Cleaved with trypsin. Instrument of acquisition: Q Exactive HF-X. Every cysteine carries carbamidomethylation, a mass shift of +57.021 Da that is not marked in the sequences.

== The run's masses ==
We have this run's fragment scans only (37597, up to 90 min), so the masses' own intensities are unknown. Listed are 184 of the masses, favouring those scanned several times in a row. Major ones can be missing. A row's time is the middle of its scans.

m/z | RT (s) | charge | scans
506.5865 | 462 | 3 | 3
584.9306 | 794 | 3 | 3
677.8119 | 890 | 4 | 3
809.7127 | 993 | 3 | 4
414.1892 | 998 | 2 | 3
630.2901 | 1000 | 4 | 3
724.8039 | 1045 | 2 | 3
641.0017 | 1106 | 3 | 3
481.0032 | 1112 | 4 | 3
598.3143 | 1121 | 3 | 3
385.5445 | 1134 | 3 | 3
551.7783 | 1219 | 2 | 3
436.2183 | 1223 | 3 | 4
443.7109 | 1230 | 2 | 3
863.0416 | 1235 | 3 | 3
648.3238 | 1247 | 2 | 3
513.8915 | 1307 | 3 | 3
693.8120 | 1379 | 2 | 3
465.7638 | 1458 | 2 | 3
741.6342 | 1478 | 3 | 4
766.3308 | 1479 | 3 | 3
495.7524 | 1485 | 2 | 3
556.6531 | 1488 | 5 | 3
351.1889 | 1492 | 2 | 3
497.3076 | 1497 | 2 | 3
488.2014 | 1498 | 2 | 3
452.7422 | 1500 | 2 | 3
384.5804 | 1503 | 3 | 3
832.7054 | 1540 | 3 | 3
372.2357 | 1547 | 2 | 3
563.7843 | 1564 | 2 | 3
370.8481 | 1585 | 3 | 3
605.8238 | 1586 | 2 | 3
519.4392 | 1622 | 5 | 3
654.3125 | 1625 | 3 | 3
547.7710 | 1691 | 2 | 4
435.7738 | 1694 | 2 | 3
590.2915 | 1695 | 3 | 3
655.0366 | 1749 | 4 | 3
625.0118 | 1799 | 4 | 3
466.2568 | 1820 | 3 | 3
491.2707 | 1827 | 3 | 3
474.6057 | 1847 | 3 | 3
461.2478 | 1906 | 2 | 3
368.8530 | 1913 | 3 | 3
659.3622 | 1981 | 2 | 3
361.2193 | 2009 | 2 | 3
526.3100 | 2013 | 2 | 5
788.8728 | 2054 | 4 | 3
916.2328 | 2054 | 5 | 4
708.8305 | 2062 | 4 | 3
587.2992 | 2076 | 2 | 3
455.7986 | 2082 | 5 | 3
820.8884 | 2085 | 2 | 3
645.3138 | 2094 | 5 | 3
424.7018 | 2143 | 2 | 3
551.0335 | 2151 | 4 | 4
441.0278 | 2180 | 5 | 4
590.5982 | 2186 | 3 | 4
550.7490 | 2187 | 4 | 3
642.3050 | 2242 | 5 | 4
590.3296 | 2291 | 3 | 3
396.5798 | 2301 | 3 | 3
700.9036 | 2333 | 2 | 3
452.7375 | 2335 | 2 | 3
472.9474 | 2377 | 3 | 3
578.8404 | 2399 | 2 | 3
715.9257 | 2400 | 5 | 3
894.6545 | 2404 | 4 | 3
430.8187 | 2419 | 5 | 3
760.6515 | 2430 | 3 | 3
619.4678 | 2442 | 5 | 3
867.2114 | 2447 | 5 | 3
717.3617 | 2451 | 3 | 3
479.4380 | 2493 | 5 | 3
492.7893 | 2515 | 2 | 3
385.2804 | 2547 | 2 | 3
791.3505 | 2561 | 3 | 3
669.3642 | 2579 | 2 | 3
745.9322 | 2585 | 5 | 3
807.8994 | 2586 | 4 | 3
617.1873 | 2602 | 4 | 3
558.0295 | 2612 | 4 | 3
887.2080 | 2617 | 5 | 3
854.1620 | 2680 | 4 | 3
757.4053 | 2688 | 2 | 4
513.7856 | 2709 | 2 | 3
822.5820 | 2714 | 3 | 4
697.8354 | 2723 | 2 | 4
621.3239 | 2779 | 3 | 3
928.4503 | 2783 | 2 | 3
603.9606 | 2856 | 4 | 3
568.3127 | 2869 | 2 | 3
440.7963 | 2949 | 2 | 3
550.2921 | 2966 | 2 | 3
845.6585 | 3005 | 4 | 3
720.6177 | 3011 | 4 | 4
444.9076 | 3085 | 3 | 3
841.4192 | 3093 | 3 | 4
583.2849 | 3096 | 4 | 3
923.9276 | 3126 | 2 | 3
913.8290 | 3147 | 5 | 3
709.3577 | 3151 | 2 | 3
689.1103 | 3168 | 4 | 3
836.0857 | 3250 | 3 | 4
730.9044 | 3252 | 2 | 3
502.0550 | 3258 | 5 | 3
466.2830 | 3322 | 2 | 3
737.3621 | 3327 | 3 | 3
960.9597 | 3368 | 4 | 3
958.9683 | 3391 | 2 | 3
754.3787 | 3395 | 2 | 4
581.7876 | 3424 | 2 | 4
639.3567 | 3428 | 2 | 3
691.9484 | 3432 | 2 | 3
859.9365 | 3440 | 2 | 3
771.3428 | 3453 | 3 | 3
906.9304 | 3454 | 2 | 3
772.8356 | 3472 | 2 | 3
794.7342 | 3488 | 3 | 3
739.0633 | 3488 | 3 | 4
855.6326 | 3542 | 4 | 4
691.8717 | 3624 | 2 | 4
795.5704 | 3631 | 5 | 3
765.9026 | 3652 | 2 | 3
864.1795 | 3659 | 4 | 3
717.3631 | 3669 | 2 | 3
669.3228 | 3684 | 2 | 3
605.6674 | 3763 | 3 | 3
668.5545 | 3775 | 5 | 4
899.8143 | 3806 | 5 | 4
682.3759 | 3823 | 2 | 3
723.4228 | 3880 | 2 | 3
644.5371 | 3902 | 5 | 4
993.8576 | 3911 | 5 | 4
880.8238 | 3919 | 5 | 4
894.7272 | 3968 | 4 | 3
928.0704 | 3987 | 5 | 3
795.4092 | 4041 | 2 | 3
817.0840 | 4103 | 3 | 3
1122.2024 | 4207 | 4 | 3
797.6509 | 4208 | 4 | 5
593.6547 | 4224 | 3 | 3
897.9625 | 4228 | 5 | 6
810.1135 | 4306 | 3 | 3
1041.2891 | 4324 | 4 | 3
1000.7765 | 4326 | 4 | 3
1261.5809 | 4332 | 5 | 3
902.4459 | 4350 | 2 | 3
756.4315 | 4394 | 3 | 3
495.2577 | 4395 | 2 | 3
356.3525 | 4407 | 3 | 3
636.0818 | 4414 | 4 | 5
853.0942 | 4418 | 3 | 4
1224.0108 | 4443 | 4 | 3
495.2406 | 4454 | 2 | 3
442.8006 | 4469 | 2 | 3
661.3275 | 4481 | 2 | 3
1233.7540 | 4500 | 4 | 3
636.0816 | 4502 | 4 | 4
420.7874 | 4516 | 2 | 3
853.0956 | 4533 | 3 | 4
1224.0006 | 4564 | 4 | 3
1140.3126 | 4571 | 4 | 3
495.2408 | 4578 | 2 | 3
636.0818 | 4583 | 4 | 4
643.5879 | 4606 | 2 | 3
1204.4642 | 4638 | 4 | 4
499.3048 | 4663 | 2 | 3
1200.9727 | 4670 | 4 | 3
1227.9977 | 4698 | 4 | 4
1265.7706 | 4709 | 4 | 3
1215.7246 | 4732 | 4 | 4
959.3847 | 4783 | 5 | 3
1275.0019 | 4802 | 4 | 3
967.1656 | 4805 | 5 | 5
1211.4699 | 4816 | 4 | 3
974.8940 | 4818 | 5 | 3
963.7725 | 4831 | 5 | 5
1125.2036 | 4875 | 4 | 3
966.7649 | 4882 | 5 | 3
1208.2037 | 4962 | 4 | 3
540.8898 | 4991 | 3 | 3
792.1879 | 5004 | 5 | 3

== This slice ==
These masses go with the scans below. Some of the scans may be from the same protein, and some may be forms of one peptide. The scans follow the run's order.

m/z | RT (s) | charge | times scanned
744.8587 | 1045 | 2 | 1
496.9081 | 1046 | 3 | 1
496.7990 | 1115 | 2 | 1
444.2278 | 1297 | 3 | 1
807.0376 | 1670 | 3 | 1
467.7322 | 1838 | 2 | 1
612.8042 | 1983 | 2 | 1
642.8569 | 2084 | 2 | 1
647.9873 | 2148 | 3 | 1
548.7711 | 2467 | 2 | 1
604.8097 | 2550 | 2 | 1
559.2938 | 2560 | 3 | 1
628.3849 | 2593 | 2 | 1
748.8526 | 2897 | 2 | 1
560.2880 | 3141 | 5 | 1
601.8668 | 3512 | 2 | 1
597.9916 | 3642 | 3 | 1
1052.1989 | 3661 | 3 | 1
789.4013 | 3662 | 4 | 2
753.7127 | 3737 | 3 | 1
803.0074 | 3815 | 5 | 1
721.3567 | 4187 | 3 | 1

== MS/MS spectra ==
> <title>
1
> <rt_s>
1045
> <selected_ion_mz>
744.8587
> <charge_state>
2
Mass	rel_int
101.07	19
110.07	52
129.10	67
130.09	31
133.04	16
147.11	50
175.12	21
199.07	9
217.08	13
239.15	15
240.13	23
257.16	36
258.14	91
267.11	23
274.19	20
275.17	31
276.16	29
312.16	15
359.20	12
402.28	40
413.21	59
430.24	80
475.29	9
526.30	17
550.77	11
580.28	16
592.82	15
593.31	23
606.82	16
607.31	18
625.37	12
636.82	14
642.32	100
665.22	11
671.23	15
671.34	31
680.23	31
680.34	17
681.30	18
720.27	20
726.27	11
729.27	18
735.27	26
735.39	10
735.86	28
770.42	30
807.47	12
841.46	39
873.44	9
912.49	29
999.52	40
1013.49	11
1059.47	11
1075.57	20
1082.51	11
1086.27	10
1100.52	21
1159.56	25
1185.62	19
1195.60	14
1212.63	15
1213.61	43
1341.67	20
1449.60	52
Proposed peptides:
1. ESLCSAAKPDAPSR	high, 99%
Assigned peaks: 642.32 y6 | 430.24 y4 | 413.21 y4-NH3 | 999.52 y10 | 841.46 y8 | 671.34 y13-H2O++ | 770.42 y7 | 912.49 y9 | 735.86 parent-H2O++ | 1159.56 y11 | 175.12 y1 | 1341.67 y13-H2O | 680.34 y13++ | 580.28 y11++ | 133.04 imm(C(cam)) | 312.16 b3-H2O | 636.82 y12++ | 217.08 b2 | 359.20 y3 | 1059.47 b10 | 199.07 b2-H2O

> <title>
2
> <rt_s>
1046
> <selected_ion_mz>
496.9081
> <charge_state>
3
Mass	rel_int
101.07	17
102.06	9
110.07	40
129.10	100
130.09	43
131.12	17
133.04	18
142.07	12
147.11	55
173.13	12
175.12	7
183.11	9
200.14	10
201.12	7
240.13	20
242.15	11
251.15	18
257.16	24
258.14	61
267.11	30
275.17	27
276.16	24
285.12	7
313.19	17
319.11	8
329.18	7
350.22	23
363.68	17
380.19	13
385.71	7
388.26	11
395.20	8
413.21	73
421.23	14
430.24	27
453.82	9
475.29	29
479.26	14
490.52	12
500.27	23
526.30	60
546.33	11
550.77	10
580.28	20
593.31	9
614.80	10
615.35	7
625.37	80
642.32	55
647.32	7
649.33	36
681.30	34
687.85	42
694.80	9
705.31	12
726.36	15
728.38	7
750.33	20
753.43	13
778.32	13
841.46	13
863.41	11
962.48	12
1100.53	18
The same neutral mass as scan 1, in a different charge state and at about the same time. Recurring here: scan 1's y1, y4, y6, y8 and y11++.
Proposed peptides:
1. ESLCSAAKPDAPSR	high, 99%
Assigned peaks: 413.21 y4-NH3 | 642.32 y6 | 430.24 y4 | 500.27 y10++ | 580.28 y11++ | 133.04 imm(C(cam)) | 421.23 y8++ | 841.46 y8 | 102.06 a1 | 385.71 y7++ | 175.12 y1

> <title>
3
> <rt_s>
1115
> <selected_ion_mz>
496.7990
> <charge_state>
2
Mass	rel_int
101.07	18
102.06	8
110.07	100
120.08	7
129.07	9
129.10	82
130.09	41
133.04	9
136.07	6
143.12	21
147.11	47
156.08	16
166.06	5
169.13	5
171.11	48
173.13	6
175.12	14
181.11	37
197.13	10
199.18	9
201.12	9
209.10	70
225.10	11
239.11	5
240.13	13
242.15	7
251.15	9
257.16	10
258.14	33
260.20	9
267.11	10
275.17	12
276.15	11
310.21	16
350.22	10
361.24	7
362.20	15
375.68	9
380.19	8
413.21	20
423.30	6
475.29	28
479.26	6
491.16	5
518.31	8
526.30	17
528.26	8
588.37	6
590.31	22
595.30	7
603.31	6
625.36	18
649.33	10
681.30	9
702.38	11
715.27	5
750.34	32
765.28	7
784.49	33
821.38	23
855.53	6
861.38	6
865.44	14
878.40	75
Proposed peptides:
1. HAPVLISQK	high, 99%
Assigned peaks: 110.07 imm(H) | 129.10 y1-H2O | 209.10 b2 | 147.11 y1 | 130.09 y1-NH3 | 181.11 a2 | 784.49 y7 | 258.14 y2-NH3 | 475.29 y4 | 101.07 imm(Q) | 310.21 internal PVL | 362.20 y3 | 275.17 y2 | 257.16 y2-H2O | 518.31 b5 | 588.37 y5 | 423.30 internal PVLI | 855.53 y8

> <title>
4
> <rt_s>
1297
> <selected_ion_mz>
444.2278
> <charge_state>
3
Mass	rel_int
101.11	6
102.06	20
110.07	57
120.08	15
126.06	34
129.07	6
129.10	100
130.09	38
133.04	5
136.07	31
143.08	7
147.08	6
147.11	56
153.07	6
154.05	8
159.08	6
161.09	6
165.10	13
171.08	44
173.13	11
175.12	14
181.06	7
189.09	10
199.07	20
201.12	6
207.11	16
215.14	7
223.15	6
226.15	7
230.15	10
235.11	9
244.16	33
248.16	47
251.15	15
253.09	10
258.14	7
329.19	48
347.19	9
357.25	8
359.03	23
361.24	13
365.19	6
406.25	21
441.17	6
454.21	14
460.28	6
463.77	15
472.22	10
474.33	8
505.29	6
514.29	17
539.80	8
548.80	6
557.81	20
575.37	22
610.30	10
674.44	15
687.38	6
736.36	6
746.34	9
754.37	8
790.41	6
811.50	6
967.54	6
Proposed peptides:
1. ESSTDHVTLITK	fairly high, 90%
Assigned peaks: 129.10 y1-H2O | 110.07 imm(H) | 147.11 y1 | 248.16 y2 | 130.09 y1-NH3 | 575.37 y5 | 406.25 y7++ | 102.06 a1 | 557.81 y10++ | 199.07 b2-H2O | 514.29 y9++ | 674.44 y6 | 463.77 y8++ | 361.24 y3 | 230.15 y2-H2O | 189.09 a2 | 474.33 y4 | 548.80 y10-H2O++ | 441.17 internal STDH | 101.11 imm(K) | 811.50 y7 | 505.29 y9-H2O++

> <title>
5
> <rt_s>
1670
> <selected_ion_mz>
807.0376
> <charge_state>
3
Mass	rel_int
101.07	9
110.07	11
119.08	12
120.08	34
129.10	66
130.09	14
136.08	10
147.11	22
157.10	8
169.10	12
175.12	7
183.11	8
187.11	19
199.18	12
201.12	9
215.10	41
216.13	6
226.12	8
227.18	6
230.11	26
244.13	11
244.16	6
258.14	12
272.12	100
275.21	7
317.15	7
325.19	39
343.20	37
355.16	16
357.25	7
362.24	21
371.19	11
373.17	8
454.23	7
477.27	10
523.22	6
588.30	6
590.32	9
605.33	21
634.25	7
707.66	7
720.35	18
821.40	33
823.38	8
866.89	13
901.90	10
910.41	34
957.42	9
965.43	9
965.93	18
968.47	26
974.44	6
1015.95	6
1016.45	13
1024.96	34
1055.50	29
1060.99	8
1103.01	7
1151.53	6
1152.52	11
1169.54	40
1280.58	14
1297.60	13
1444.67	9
Proposed peptides:
1. VDGVTQSSSNFQNSFTDQDSKK	high, 99%
Assigned peaks: 272.12 b3 | 129.10 y1-H2O | 215.10 b2 | 1169.54 y10 | 343.20 a4 | 120.08 imm(F) | 910.41 y16++ | 1024.96 y18++ | 821.40 y7 | 1055.50 y9 | 230.11 internal TQ | 968.47 y8 | 147.11 y1 | 605.33 y5 | 362.24 y3 | 187.11 a2 | 965.93 y17-NH3++ | 720.35 y6 | 1280.58 y11-NH3 | 130.09 y1-NH3 | 1297.60 y11 | 866.89 y15++ | 1016.45 y18-NH3++ | 258.14 internal GVT | 371.19 b4 | 1152.52 y10-NH3 | 244.13 a3 | 901.90 y16-NH3++ | 477.27 y4 | 1444.67 y12 | 201.12 internal VT | 965.43 y17-H2O++ | 957.42 b10-H2O | 101.07 imm(Q) | 183.11 internal VT-H2O | 373.17 internal DGVT | 157.10 internal GV | 823.38 y14++ | 275.21 y2 | 1103.01 y20++ | 317.15 internal TQS | 454.23 b5-H2O | 1015.95 y18-H2O++ | 216.13 internal SK | 974.44 y17++ | 1151.53 y10-H2O | 588.30 y5-NH3

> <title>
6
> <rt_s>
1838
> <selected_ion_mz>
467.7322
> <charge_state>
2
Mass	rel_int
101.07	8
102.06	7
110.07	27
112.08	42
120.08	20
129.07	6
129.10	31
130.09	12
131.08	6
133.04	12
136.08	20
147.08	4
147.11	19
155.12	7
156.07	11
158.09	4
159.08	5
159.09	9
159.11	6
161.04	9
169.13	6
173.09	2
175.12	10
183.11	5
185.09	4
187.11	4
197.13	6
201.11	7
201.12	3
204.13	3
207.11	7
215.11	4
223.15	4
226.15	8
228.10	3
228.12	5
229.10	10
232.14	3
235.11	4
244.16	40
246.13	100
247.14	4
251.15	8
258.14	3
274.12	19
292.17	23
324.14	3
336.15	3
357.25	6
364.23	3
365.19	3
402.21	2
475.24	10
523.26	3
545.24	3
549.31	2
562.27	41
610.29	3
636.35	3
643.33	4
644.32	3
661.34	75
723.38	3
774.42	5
Proposed peptides:
1. CIVSGWGR	high, 99%
Source protein: Complement factor I (CFI, P05156)
Assigned peaks: 246.13 a2 | 661.34 y6 | 562.27 y5 | 274.12 b2 | 133.04 a1 | 475.24 y4 | 175.12 y1 | 159.09 imm(W) | 159.11 internal VS-CO | 774.42 y7 | 158.09 y1-NH3 | 643.33 y6-H2O | 187.11 internal VS | 215.11 y2-NH3 | 232.14 y2 | 644.32 y6-NH3 | 545.24 y5-NH3

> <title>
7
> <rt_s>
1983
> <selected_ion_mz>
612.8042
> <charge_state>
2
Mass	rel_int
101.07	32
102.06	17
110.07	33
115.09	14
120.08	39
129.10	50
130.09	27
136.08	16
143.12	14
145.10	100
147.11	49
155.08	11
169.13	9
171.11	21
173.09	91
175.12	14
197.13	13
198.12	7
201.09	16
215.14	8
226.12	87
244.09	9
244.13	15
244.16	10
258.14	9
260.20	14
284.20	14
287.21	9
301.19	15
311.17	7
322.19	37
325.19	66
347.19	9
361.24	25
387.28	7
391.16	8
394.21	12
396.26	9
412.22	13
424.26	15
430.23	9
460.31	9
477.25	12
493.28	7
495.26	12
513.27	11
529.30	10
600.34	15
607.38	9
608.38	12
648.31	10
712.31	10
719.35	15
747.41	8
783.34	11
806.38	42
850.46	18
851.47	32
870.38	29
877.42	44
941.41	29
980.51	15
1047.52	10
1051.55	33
Proposed peptides:
1. LGIASAQM(+15.99)DFR	high, 99%
Assigned peaks: 877.42 y8-CH4SO | 806.38 y7-CH4SO | 120.08 imm(F) | 322.19 y2 | 101.07 imm(Q) | 870.38 y7 | 941.41 y8 | 171.11 b2 | 424.26 b5-H2O | 719.35 y6-CH4SO | 284.20 b3 | 143.12 a2 | 175.12 y1 | 783.34 y6 | 648.31 y5-CH4SO | 1047.52 y10-CH4SO | 712.31 y5
Likely interfering peptide: TAAENEFVTLK, 2+, precursor 611.82. Ions: 147.11 y1 | 173.09 b2 | 244.13 b3 | 260.20 y2 | 361.24 y3 | 460.31 y4 | 607.38 y5 | 850.46 y7

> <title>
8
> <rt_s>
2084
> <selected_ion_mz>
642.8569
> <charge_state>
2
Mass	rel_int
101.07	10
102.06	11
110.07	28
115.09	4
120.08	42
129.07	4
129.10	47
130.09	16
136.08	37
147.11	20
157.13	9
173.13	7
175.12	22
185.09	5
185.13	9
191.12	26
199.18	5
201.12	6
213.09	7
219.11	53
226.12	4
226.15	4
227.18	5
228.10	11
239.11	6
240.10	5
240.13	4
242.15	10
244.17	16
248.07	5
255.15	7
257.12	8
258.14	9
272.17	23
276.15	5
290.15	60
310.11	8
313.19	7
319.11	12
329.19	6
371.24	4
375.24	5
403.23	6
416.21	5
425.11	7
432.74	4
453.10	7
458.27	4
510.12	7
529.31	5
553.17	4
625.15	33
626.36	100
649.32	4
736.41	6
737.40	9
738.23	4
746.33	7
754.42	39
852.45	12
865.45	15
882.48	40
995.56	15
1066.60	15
Proposed peptides:
1. AFALQQPASVPR	high, 99%
Assigned peaks: 626.36 y6 | 290.15 b3 | 219.11 b2 | 120.08 imm(F) | 882.48 y8 | 754.42 y7 | 191.12 a2 | 272.17 y2 | 175.12 y1 | 865.45 y8-NH3 | 1066.60 y10 | 995.56 y9 | 101.07 imm(Q) | 242.15 internal LQ | 185.13 internal AL | 157.13 internal AL-CO | 258.14 internal ASV | 737.40 y7-NH3 | 257.12 internal QQ | 255.15 y2-NH3 | 313.19 internal ALQ | 736.41 y7-H2O | 403.23 b4 | 529.31 y5 | 375.24 a4 | 458.27 y4 | 432.74 y8-H2O++ | 371.24 y3 | 240.13 internal ASV-H2O | 226.12 internal QP

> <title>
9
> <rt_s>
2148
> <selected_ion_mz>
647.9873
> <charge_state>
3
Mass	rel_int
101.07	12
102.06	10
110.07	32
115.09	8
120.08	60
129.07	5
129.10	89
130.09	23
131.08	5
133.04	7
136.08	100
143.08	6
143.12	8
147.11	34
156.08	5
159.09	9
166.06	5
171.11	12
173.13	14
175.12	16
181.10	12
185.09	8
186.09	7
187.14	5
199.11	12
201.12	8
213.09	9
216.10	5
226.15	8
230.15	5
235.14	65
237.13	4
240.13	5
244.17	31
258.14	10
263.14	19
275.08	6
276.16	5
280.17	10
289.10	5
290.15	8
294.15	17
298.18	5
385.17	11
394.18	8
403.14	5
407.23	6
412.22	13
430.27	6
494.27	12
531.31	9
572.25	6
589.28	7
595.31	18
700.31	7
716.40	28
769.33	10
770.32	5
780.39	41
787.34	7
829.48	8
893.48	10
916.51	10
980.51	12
Proposed peptides:
1. VYPTVNCQSLGQTSLM(+15.99)K	high, 99%
Assigned peaks: 136.08 imm(Y) | 129.10 y1-H2O | 235.14 a2 | 780.39 y7 | 147.11 y1 | 716.40 y7-CH4SO | 130.09 y1-NH3 | 263.14 b2 | 595.31 y5 | 294.15 y2 | 412.22 internal PTVN | 980.51 y9 | 494.27 y4 | 101.07 imm(Q) | 893.48 y8 | 916.51 y9-CH4SO | 280.17 internal PTV-H2O | 258.14 internal SLG | 531.31 y5-CH4SO | 829.48 y8-CH4SO | 133.04 imm(C(cam)) | 700.31 internal PTVNCQ | 407.23 y3 | 430.27 y4-CH4SO | 572.25 internal PTVNC | 298.18 internal PTV | 240.13 internal SLG-H2O | 230.15 y2-CH4SO | 403.14 internal NCQ

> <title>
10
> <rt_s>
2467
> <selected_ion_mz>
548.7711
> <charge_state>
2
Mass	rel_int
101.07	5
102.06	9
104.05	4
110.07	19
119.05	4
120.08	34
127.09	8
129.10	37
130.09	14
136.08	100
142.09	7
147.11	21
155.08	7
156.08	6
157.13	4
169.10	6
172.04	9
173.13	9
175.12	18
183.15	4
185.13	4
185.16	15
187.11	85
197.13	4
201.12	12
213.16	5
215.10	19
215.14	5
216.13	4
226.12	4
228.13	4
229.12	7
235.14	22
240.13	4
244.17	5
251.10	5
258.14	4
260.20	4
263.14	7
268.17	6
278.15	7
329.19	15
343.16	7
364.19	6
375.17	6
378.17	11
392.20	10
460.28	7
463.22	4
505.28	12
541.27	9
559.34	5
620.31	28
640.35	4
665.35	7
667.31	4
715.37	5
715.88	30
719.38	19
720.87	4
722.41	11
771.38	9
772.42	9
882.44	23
Proposed peptides:
1. DVYVDLNMK	high, 99%
Assigned peaks: 136.08 imm(Y) | 187.11 a2 | 129.10 y1-H2O | 620.31 y5 | 882.44 y7 | 235.14 internal VY-CO | 147.11 y1 | 215.10 b2 | 719.38 y6 | 130.09 y1-NH3 | 201.12 internal DL-CO | 505.28 y4 | 378.17 b3 | 392.20 y3 | 278.15 y2 | 263.14 internal VY | 343.16 internal DLN | 229.12 internal DL | 375.17 y3-NH3 | 104.05 imm(M) | 228.13 internal LN

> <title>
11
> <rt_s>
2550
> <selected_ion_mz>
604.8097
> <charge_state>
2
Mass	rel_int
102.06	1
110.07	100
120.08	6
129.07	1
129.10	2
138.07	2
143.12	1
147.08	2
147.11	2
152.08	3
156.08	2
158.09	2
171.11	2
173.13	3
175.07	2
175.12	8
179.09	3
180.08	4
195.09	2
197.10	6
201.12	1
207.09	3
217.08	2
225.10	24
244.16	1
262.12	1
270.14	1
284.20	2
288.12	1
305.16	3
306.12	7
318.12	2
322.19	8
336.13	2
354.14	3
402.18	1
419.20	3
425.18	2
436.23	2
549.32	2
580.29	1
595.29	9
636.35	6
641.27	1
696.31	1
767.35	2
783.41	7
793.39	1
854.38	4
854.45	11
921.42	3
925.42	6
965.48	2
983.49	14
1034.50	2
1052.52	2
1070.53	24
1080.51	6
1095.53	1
Relative to scan 7, the neutral mass is about 15.99 Da lighter. The peaks in common include scan 7's b2, b3, y1 and y2. Moved by the same mass: that scan's y5 to 696.31, y6 to 767.35, y7 to 854.38, y8 to 925.42.
Proposed peptides:
1. LGIASAQMDFR	high, 99%
Assigned peaks: 175.12 y1 | 322.19 y2 | 120.08 imm(F) | 925.42 y8 | 854.38 y7 | 419.20 y3-H2O | 305.16 y2-NH3 | 1034.50 b10 | 158.09 y1-NH3 | 767.35 y6 | 171.11 b2 | 284.20 b3 | 696.31 y5 | 143.12 a2 | 1095.53 y10

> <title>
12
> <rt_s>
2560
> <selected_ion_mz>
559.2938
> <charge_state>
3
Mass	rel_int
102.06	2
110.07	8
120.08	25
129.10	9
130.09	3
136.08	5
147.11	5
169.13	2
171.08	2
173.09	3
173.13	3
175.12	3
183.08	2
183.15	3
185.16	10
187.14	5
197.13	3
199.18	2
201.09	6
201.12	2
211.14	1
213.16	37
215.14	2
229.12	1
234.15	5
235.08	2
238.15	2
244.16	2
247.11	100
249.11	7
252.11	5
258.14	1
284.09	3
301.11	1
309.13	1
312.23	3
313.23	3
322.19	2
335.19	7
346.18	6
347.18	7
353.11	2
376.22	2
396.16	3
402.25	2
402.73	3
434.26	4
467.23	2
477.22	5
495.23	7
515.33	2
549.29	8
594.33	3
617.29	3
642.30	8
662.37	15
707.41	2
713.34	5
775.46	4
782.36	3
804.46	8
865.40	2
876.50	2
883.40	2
Proposed peptides:
1. NHGSVFASTIIDVTSK	high, 99%
Assigned peaks: 120.08 imm(F) | 662.37 y6 | 129.10 y1-H2O | 110.07 imm(H) | 642.30 b6 | 549.29 y5 | 495.23 b5 | 335.19 y3 | 147.11 y1 | 477.22 b5-H2O | 252.11 b2 | 713.34 b7 | 234.15 y2 | 775.46 y7 | 434.26 y4 | 130.09 y1-NH3 | 782.36 b8-H2O | 396.16 b4 | 883.40 b9-H2O | 235.08 b2-NH3 | 467.23 a5 | 876.50 y8 | 309.13 b3

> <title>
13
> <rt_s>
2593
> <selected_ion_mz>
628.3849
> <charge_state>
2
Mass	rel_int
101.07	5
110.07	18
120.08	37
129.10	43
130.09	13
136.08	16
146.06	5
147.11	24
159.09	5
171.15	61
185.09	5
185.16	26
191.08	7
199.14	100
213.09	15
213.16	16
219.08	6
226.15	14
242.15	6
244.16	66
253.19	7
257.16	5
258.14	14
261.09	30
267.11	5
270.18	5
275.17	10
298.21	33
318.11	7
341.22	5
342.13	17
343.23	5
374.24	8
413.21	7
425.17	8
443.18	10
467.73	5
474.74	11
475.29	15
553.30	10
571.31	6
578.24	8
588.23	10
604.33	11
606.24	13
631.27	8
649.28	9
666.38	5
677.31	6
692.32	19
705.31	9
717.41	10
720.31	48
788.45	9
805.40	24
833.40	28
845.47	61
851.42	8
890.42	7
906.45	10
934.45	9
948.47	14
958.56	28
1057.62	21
Proposed peptides:
1. VVVIGALETVQK	high, 99%
Assigned peaks: 199.14 b2 | 845.47 y8 | 171.15 a2 | 129.10 y1-H2O | 298.21 b3 | 958.56 y9 | 147.11 y1 | 1057.62 y10 | 475.29 y4 | 258.14 y2-NH3 | 130.09 y1-NH3 | 604.33 y5 | 717.41 y6 | 275.17 y2 | 788.45 y7 | 374.24 y3 | 242.15 internal IGA | 101.07 imm(Q) | 270.18 internal VIG | 257.16 y2-H2O | 341.22 internal VIGA

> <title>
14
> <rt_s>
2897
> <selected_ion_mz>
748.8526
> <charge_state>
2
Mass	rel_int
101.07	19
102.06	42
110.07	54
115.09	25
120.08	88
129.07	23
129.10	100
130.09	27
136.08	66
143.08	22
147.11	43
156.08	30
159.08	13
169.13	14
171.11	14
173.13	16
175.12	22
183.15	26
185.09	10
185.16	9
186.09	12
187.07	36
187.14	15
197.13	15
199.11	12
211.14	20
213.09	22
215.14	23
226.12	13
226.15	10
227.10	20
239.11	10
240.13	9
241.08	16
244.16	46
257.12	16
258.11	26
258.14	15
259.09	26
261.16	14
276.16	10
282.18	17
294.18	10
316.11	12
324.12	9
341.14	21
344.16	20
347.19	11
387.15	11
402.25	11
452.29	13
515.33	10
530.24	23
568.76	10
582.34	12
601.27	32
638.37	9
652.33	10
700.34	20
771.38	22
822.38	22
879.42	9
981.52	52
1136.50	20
Proposed peptides:
1. AGEEEPLAVAWSTH	high, 99%
Assigned peaks: 110.07 imm(H) | 981.52 y9 | 102.06 imm(E) | 601.27 y5 | 156.08 y1 | 258.11 b3 | 129.07 b2 | 530.24 y4 | 771.38 y7 | 344.16 y3 | 700.34 y6 | 101.07 a2 | 282.18 internal PLA | 257.12 y2 | 452.29 internal PLAVA | 316.11 internal GEE | 387.15 b4 | 239.11 y2-H2O | 638.37 internal PLAVAW

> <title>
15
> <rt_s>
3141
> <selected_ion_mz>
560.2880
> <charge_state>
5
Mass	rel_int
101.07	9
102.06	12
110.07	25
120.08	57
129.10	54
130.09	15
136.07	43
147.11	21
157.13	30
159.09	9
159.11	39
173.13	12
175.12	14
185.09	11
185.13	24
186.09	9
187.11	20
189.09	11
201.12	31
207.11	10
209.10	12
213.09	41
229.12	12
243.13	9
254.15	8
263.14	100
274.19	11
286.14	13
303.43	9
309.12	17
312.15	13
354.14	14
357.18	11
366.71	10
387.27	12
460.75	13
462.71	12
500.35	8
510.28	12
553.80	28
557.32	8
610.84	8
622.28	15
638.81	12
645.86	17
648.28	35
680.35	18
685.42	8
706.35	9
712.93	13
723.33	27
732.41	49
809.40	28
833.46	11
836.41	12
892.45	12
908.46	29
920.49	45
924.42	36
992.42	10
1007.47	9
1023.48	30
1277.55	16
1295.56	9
Proposed peptides:
1. EGANPGFHEAIGDVLALSVSTPTHLHK	fairly high, 90%
Assigned peaks: 120.08 imm(F) | 129.10 y1-H2O | 732.41 y6 | 920.49 y8 | 648.28 b13++ | 553.80 y10++ | 110.07 imm(H) | 147.11 y1 | 645.86 y12++ | 1277.55 b13-H2O | 130.09 y1-NH3 | 354.14 b4-H2O | 460.75 y8++ | 286.14 internal IGD | 102.06 a1 | 510.28 y9++ | 833.46 y7 | 357.18 internal AIGD | 366.71 y6++ | 992.42 b10-H2O | 1295.56 b13

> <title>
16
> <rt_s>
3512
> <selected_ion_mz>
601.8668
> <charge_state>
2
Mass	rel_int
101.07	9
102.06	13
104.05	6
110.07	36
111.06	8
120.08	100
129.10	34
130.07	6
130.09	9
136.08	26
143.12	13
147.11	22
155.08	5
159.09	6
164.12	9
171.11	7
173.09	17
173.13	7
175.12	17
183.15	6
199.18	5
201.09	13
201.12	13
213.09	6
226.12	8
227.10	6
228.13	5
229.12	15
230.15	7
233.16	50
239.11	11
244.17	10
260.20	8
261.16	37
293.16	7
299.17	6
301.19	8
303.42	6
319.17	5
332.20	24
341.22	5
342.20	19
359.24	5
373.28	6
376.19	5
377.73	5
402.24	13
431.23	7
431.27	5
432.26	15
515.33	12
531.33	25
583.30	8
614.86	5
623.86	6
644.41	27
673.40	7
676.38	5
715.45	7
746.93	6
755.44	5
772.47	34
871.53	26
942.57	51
Proposed peptides:
1. FLAVQLVISGR	high, 99%
Assigned peaks: 120.08 imm(F) | 942.57 y9 | 233.16 a2 | 261.16 b2 | 772.47 y7 | 644.41 y6 | 871.53 y8 | 531.33 y5 | 332.20 b3 | 175.12 y1 | 432.26 y4 | 201.12 internal IS | 143.12 internal AV-CO | 101.07 imm(Q) | 173.13 internal IS-CO | 171.11 internal AV | 299.17 internal AVQ | 228.13 internal VQ | 755.44 y7-NH3 | 319.17 y3 | 377.73 y7-H2O++ | 341.22 internal VQL | 431.27 b4

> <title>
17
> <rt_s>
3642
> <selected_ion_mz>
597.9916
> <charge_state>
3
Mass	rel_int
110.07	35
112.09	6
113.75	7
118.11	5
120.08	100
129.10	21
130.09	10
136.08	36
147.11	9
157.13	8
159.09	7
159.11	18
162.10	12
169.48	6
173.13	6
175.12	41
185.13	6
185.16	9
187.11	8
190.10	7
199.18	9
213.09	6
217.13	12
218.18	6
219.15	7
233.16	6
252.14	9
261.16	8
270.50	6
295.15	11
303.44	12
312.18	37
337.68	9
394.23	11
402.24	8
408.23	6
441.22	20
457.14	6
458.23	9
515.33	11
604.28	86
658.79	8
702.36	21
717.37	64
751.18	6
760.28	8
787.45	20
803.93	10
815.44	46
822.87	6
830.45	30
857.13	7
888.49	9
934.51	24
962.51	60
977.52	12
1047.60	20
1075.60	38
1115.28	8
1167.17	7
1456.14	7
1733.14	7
Proposed peptides:
1. SVDRPFLFLIYEHR	high, 99%
Assigned peaks: 120.08 imm(F) | 604.28 y4 | 717.37 y5 | 962.51 b8 | 815.44 b7 | 175.12 y1 | 1075.60 b9 | 312.18 y2 | 136.08 imm(Y) | 110.07 imm(H) | 830.45 y6 | 934.51 a8 | 702.36 b6 | 441.22 y3 | 787.45 a7 | 1047.60 a9 | 159.11 a2 | 977.52 y7 | 295.15 y2-NH3 | 458.23 b4 | 261.16 internal FL | 187.11 b2 | 408.23 b7++ | 112.09 imm(R-NH3) | 233.16 internal FL-CO

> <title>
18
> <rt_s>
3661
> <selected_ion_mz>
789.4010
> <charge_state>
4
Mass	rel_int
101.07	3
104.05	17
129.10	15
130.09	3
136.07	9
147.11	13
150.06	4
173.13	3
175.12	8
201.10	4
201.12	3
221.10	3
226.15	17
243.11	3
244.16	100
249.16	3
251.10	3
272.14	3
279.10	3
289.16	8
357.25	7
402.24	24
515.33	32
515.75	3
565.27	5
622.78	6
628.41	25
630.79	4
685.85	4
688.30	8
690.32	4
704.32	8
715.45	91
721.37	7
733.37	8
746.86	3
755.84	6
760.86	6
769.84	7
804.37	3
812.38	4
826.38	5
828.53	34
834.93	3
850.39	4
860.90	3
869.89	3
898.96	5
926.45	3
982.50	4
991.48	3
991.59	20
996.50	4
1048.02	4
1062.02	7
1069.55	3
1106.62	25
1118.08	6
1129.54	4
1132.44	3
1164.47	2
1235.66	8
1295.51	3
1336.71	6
Proposed peptides:
1. EIHHSFQHLLQALNQPSNQLQLSVGNAM	fairly high, 90%
Assigned peaks: 104.05 imm(M) | 721.37 b12++ | 565.27 b9++ | 898.96 b15++ | 150.06 y1 | 685.85 b11++ | 982.50 b17-NH3++ | 1048.02 b18++ | 1129.54 b9 | 101.07 imm(Q) | 834.93 b14++ | 221.10 y2

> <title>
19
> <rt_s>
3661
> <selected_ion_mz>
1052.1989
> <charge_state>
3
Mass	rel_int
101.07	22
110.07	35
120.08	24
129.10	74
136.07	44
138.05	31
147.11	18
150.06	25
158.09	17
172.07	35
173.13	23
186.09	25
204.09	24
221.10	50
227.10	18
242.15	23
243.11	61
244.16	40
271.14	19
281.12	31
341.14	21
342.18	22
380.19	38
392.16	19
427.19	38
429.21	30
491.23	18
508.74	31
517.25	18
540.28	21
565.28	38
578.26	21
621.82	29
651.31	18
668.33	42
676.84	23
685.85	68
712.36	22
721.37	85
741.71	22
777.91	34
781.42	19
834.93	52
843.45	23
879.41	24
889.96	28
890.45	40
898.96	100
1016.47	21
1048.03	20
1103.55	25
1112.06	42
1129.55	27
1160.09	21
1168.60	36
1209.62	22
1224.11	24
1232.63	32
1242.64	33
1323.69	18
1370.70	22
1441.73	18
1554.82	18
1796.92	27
Same neutral mass as scan 18, at another charge and at about the same time. The peaks in common include that scan's b9++, b11++, b12++, b14++, b15++, b18++, y1 and y2.
Proposed peptides:
1. EIHHSFQHLLQALNQPSNQLQLSVGNAM	high, 99%
Assigned peaks: 898.96 b15++ | 721.37 b12++ | 685.85 b11++ | 243.11 internal NQ | 834.93 b14++ | 221.10 y2 | 1112.06 b19++ | 668.33 internal PSNQLQ | 890.45 b15-NH3++ | 427.19 internal NQPS | 380.19 b3 | 565.28 b9++ | 1168.60 b20++ | 110.07 imm(H) | 172.07 internal GN | 777.91 b13++ | 1242.64 b10 | 1232.63 b21++ | 508.74 b8++ | 621.82 b10++ | 889.96 b15-H2O++ | 1796.92 b15 | 1129.55 b9 | 1103.55 b19-NH3++ | 150.06 y1 | 186.09 internal NA | 120.08 imm(F) | 1224.11 b21-NH3++ | 879.41 b7 | 676.84 b11-H2O++ | 242.15 internal LQ | 1370.70 b11 | 712.36 b12-H2O++ | 101.07 imm(Q) | 342.18 internal VGNA | 1160.09 b20-NH3++ | 1016.47 b8 | 578.26 y6 | 540.28 internal PSNQL | 1048.03 b18++ | 271.14 internal VGN | 392.16 y4 | 1554.82 b13 | 517.25 b4 | 491.23 y5 | 1323.69 b23-H2O++ | 1441.73 b12 | 158.09 internal NA-CO

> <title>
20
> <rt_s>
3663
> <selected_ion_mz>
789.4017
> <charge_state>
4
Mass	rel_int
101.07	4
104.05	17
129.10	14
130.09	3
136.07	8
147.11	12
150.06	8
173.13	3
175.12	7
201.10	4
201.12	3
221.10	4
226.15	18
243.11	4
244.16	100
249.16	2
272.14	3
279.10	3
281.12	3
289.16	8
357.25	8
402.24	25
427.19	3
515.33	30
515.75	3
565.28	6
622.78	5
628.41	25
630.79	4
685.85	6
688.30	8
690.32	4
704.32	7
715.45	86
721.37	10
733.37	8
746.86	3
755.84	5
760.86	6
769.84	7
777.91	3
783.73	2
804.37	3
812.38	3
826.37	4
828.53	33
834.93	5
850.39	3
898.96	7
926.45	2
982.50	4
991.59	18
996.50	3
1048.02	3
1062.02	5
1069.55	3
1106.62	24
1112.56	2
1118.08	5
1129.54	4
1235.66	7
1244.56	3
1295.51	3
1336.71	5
The same precursor as scan 18 and at about the same time. Shared peaks include scan 18's b9++, b11++, b12++, b14++, b15++, b18++, y1 and y2.
Proposed peptides:
1. EIHHSFQHLLQALNQPSNQLQLSVGNAM	fairly high, 90%
Assigned peaks: 104.05 imm(M) | 721.37 b12++ | 150.06 y1 | 898.96 b15++ | 565.28 b9++ | 685.85 b11++ | 834.93 b14++ | 221.10 y2 | 982.50 b17-NH3++ | 101.07 imm(Q) | 1129.54 b9 | 777.91 b13++ | 1048.02 b18++

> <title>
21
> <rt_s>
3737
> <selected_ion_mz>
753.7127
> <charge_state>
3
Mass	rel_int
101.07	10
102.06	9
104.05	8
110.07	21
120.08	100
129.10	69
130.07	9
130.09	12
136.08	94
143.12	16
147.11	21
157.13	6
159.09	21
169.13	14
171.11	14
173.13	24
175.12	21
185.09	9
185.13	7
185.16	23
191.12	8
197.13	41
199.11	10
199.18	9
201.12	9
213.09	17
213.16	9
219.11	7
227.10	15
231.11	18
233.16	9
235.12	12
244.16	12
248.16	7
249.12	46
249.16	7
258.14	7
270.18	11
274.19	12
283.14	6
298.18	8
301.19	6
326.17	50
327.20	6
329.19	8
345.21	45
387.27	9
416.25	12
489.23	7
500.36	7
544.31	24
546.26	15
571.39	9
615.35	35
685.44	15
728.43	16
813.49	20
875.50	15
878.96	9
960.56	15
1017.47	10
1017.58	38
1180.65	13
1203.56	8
Proposed peptides:
1. EFPEPHLGQWYFIAGAAPTK	fairly high, 90%
Assigned peaks: 120.08 imm(F) | 136.08 imm(Y) | 129.10 y1-H2O | 249.12 a2 | 345.21 y3 | 615.35 y7 | 544.31 y6 | 159.09 imm(W) | 110.07 imm(H) | 147.11 y1 | 728.43 y8 | 143.12 internal LG-CO | 875.50 y9 | 227.10 internal PE | 171.11 internal LG | 130.09 y1-NH3 | 235.12 internal PH | 416.25 y4 | 199.11 internal PT | 101.07 imm(Q) | 1017.47 b9-H2O | 878.96 y16++ | 102.06 a1 | 1203.56 b10-H2O | 185.13 internal IA | 248.16 y2 | 157.13 internal IA-CO | 327.20 y3-H2O

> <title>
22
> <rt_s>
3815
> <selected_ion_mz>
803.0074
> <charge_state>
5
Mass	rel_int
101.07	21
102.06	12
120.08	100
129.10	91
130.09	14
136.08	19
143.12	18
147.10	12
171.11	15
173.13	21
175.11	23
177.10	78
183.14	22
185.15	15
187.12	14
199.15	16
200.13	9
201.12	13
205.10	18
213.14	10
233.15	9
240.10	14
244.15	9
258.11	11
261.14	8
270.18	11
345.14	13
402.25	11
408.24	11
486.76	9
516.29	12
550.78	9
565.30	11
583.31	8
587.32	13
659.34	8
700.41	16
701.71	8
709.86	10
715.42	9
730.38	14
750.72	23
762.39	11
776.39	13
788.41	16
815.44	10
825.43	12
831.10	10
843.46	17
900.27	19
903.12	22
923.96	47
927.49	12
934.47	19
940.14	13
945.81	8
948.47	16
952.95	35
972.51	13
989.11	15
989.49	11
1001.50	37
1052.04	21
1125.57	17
Proposed peptides:
1. GFPIKEDFLEQSEQLFGAKPMSLTGMKGEDLANINR	high, 99%
Assigned peaks: 120.08 imm(F) | 177.10 a2 | 923.96 y17++ | 1001.50 y9 | 750.72 y21+++ | 903.12 y25+++ | 1052.04 y20++ | 934.47 b8 | 205.10 b2 | 1125.57 y21++ | 788.41 y22+++ | 700.41 y6 | 730.38 internal PIKEDF | 345.14 internal EQS | 102.06 imm(E) | 516.29 y4 | 565.30 y10++ | 402.25 y3 | 815.44 y7 | 831.10 y23+++ | 709.86 y13++ | 583.31 internal PIKED | 945.81 y26+++ | 659.34 y12++

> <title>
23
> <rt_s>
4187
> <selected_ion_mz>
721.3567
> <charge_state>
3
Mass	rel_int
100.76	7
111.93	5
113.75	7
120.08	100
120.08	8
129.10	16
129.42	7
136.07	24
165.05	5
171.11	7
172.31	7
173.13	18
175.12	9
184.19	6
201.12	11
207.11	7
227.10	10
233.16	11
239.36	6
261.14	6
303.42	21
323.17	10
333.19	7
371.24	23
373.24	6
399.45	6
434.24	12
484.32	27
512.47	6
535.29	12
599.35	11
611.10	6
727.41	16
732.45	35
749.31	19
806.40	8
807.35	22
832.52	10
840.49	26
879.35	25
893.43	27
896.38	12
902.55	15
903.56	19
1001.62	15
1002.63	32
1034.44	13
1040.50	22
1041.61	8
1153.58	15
Proposed peptides:
1. QDDYLNFILFSGDVTTWK	high, 99%
Assigned peaks: 120.08 imm(F) | 893.43 y8 | 879.35 b7-NH3 | 136.07 imm(Y) | 1040.50 y9 | 749.31 b6 | 129.10 y1-H2O | 1153.58 y10 | 535.29 y4 | 896.38 b7 | 434.24 y3 | 806.40 y7 | 333.19 y2
Likely interfering peptide: VTNETLTLTFTVLQDIPVR, 3+, precursor 720.74. Ions: 175.12 y1 | 201.12 b2 | 371.24 y3 | 484.32 y4 | 599.35 y5 | 727.41 y6 | 840.49 y7

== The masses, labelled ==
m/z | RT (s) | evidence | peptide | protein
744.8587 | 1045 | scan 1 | ESLCSAAKPDAPSR | -
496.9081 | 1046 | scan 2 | ESLCSAAKPDAPSR | -
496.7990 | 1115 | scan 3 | HAPVLISQK | -
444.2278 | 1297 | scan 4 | ESSTDHVTLITK | -
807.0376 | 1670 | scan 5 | VDGVTQSSSNFQNSFTDQDSKK | -
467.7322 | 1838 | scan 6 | CIVSGWGR | CFI
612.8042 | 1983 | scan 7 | LGIASAQM(+15.99)DFR | -
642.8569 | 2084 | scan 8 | AFALQQPASVPR | -
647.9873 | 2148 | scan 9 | VYPTVNCQSLGQTSLM(+15.99)K | -
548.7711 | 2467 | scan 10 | DVYVDLNMK | -
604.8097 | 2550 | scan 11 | LGIASAQMDFR | -
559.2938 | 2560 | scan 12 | NHGSVFASTIIDVTSK | -
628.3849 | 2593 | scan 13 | VVVIGALETVQK | -
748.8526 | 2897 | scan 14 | AGEEEPLAVAWSTH | -
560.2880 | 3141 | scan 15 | EGANPGFHEAIGDVLALSVSTPTHLHK | -
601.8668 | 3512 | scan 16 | FLAVQLVISGR | -
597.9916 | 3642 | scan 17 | SVDRPFLFLIYEHR | -
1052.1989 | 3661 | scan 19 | EIHHSFQHLLQALNQPSNQLQLSVGNAM | -
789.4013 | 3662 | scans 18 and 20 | EIHHSFQHLLQALNQPSNQLQLSVGNAM | -
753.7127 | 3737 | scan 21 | EFPEPHLGQWYFIAGAAPTK | -
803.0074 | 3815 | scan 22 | GFPIKEDFLEQSEQLFGAKPMSLTGMKGEDLANINR | -
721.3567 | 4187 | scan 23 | QDDYLNFILFSGDVTTWK | -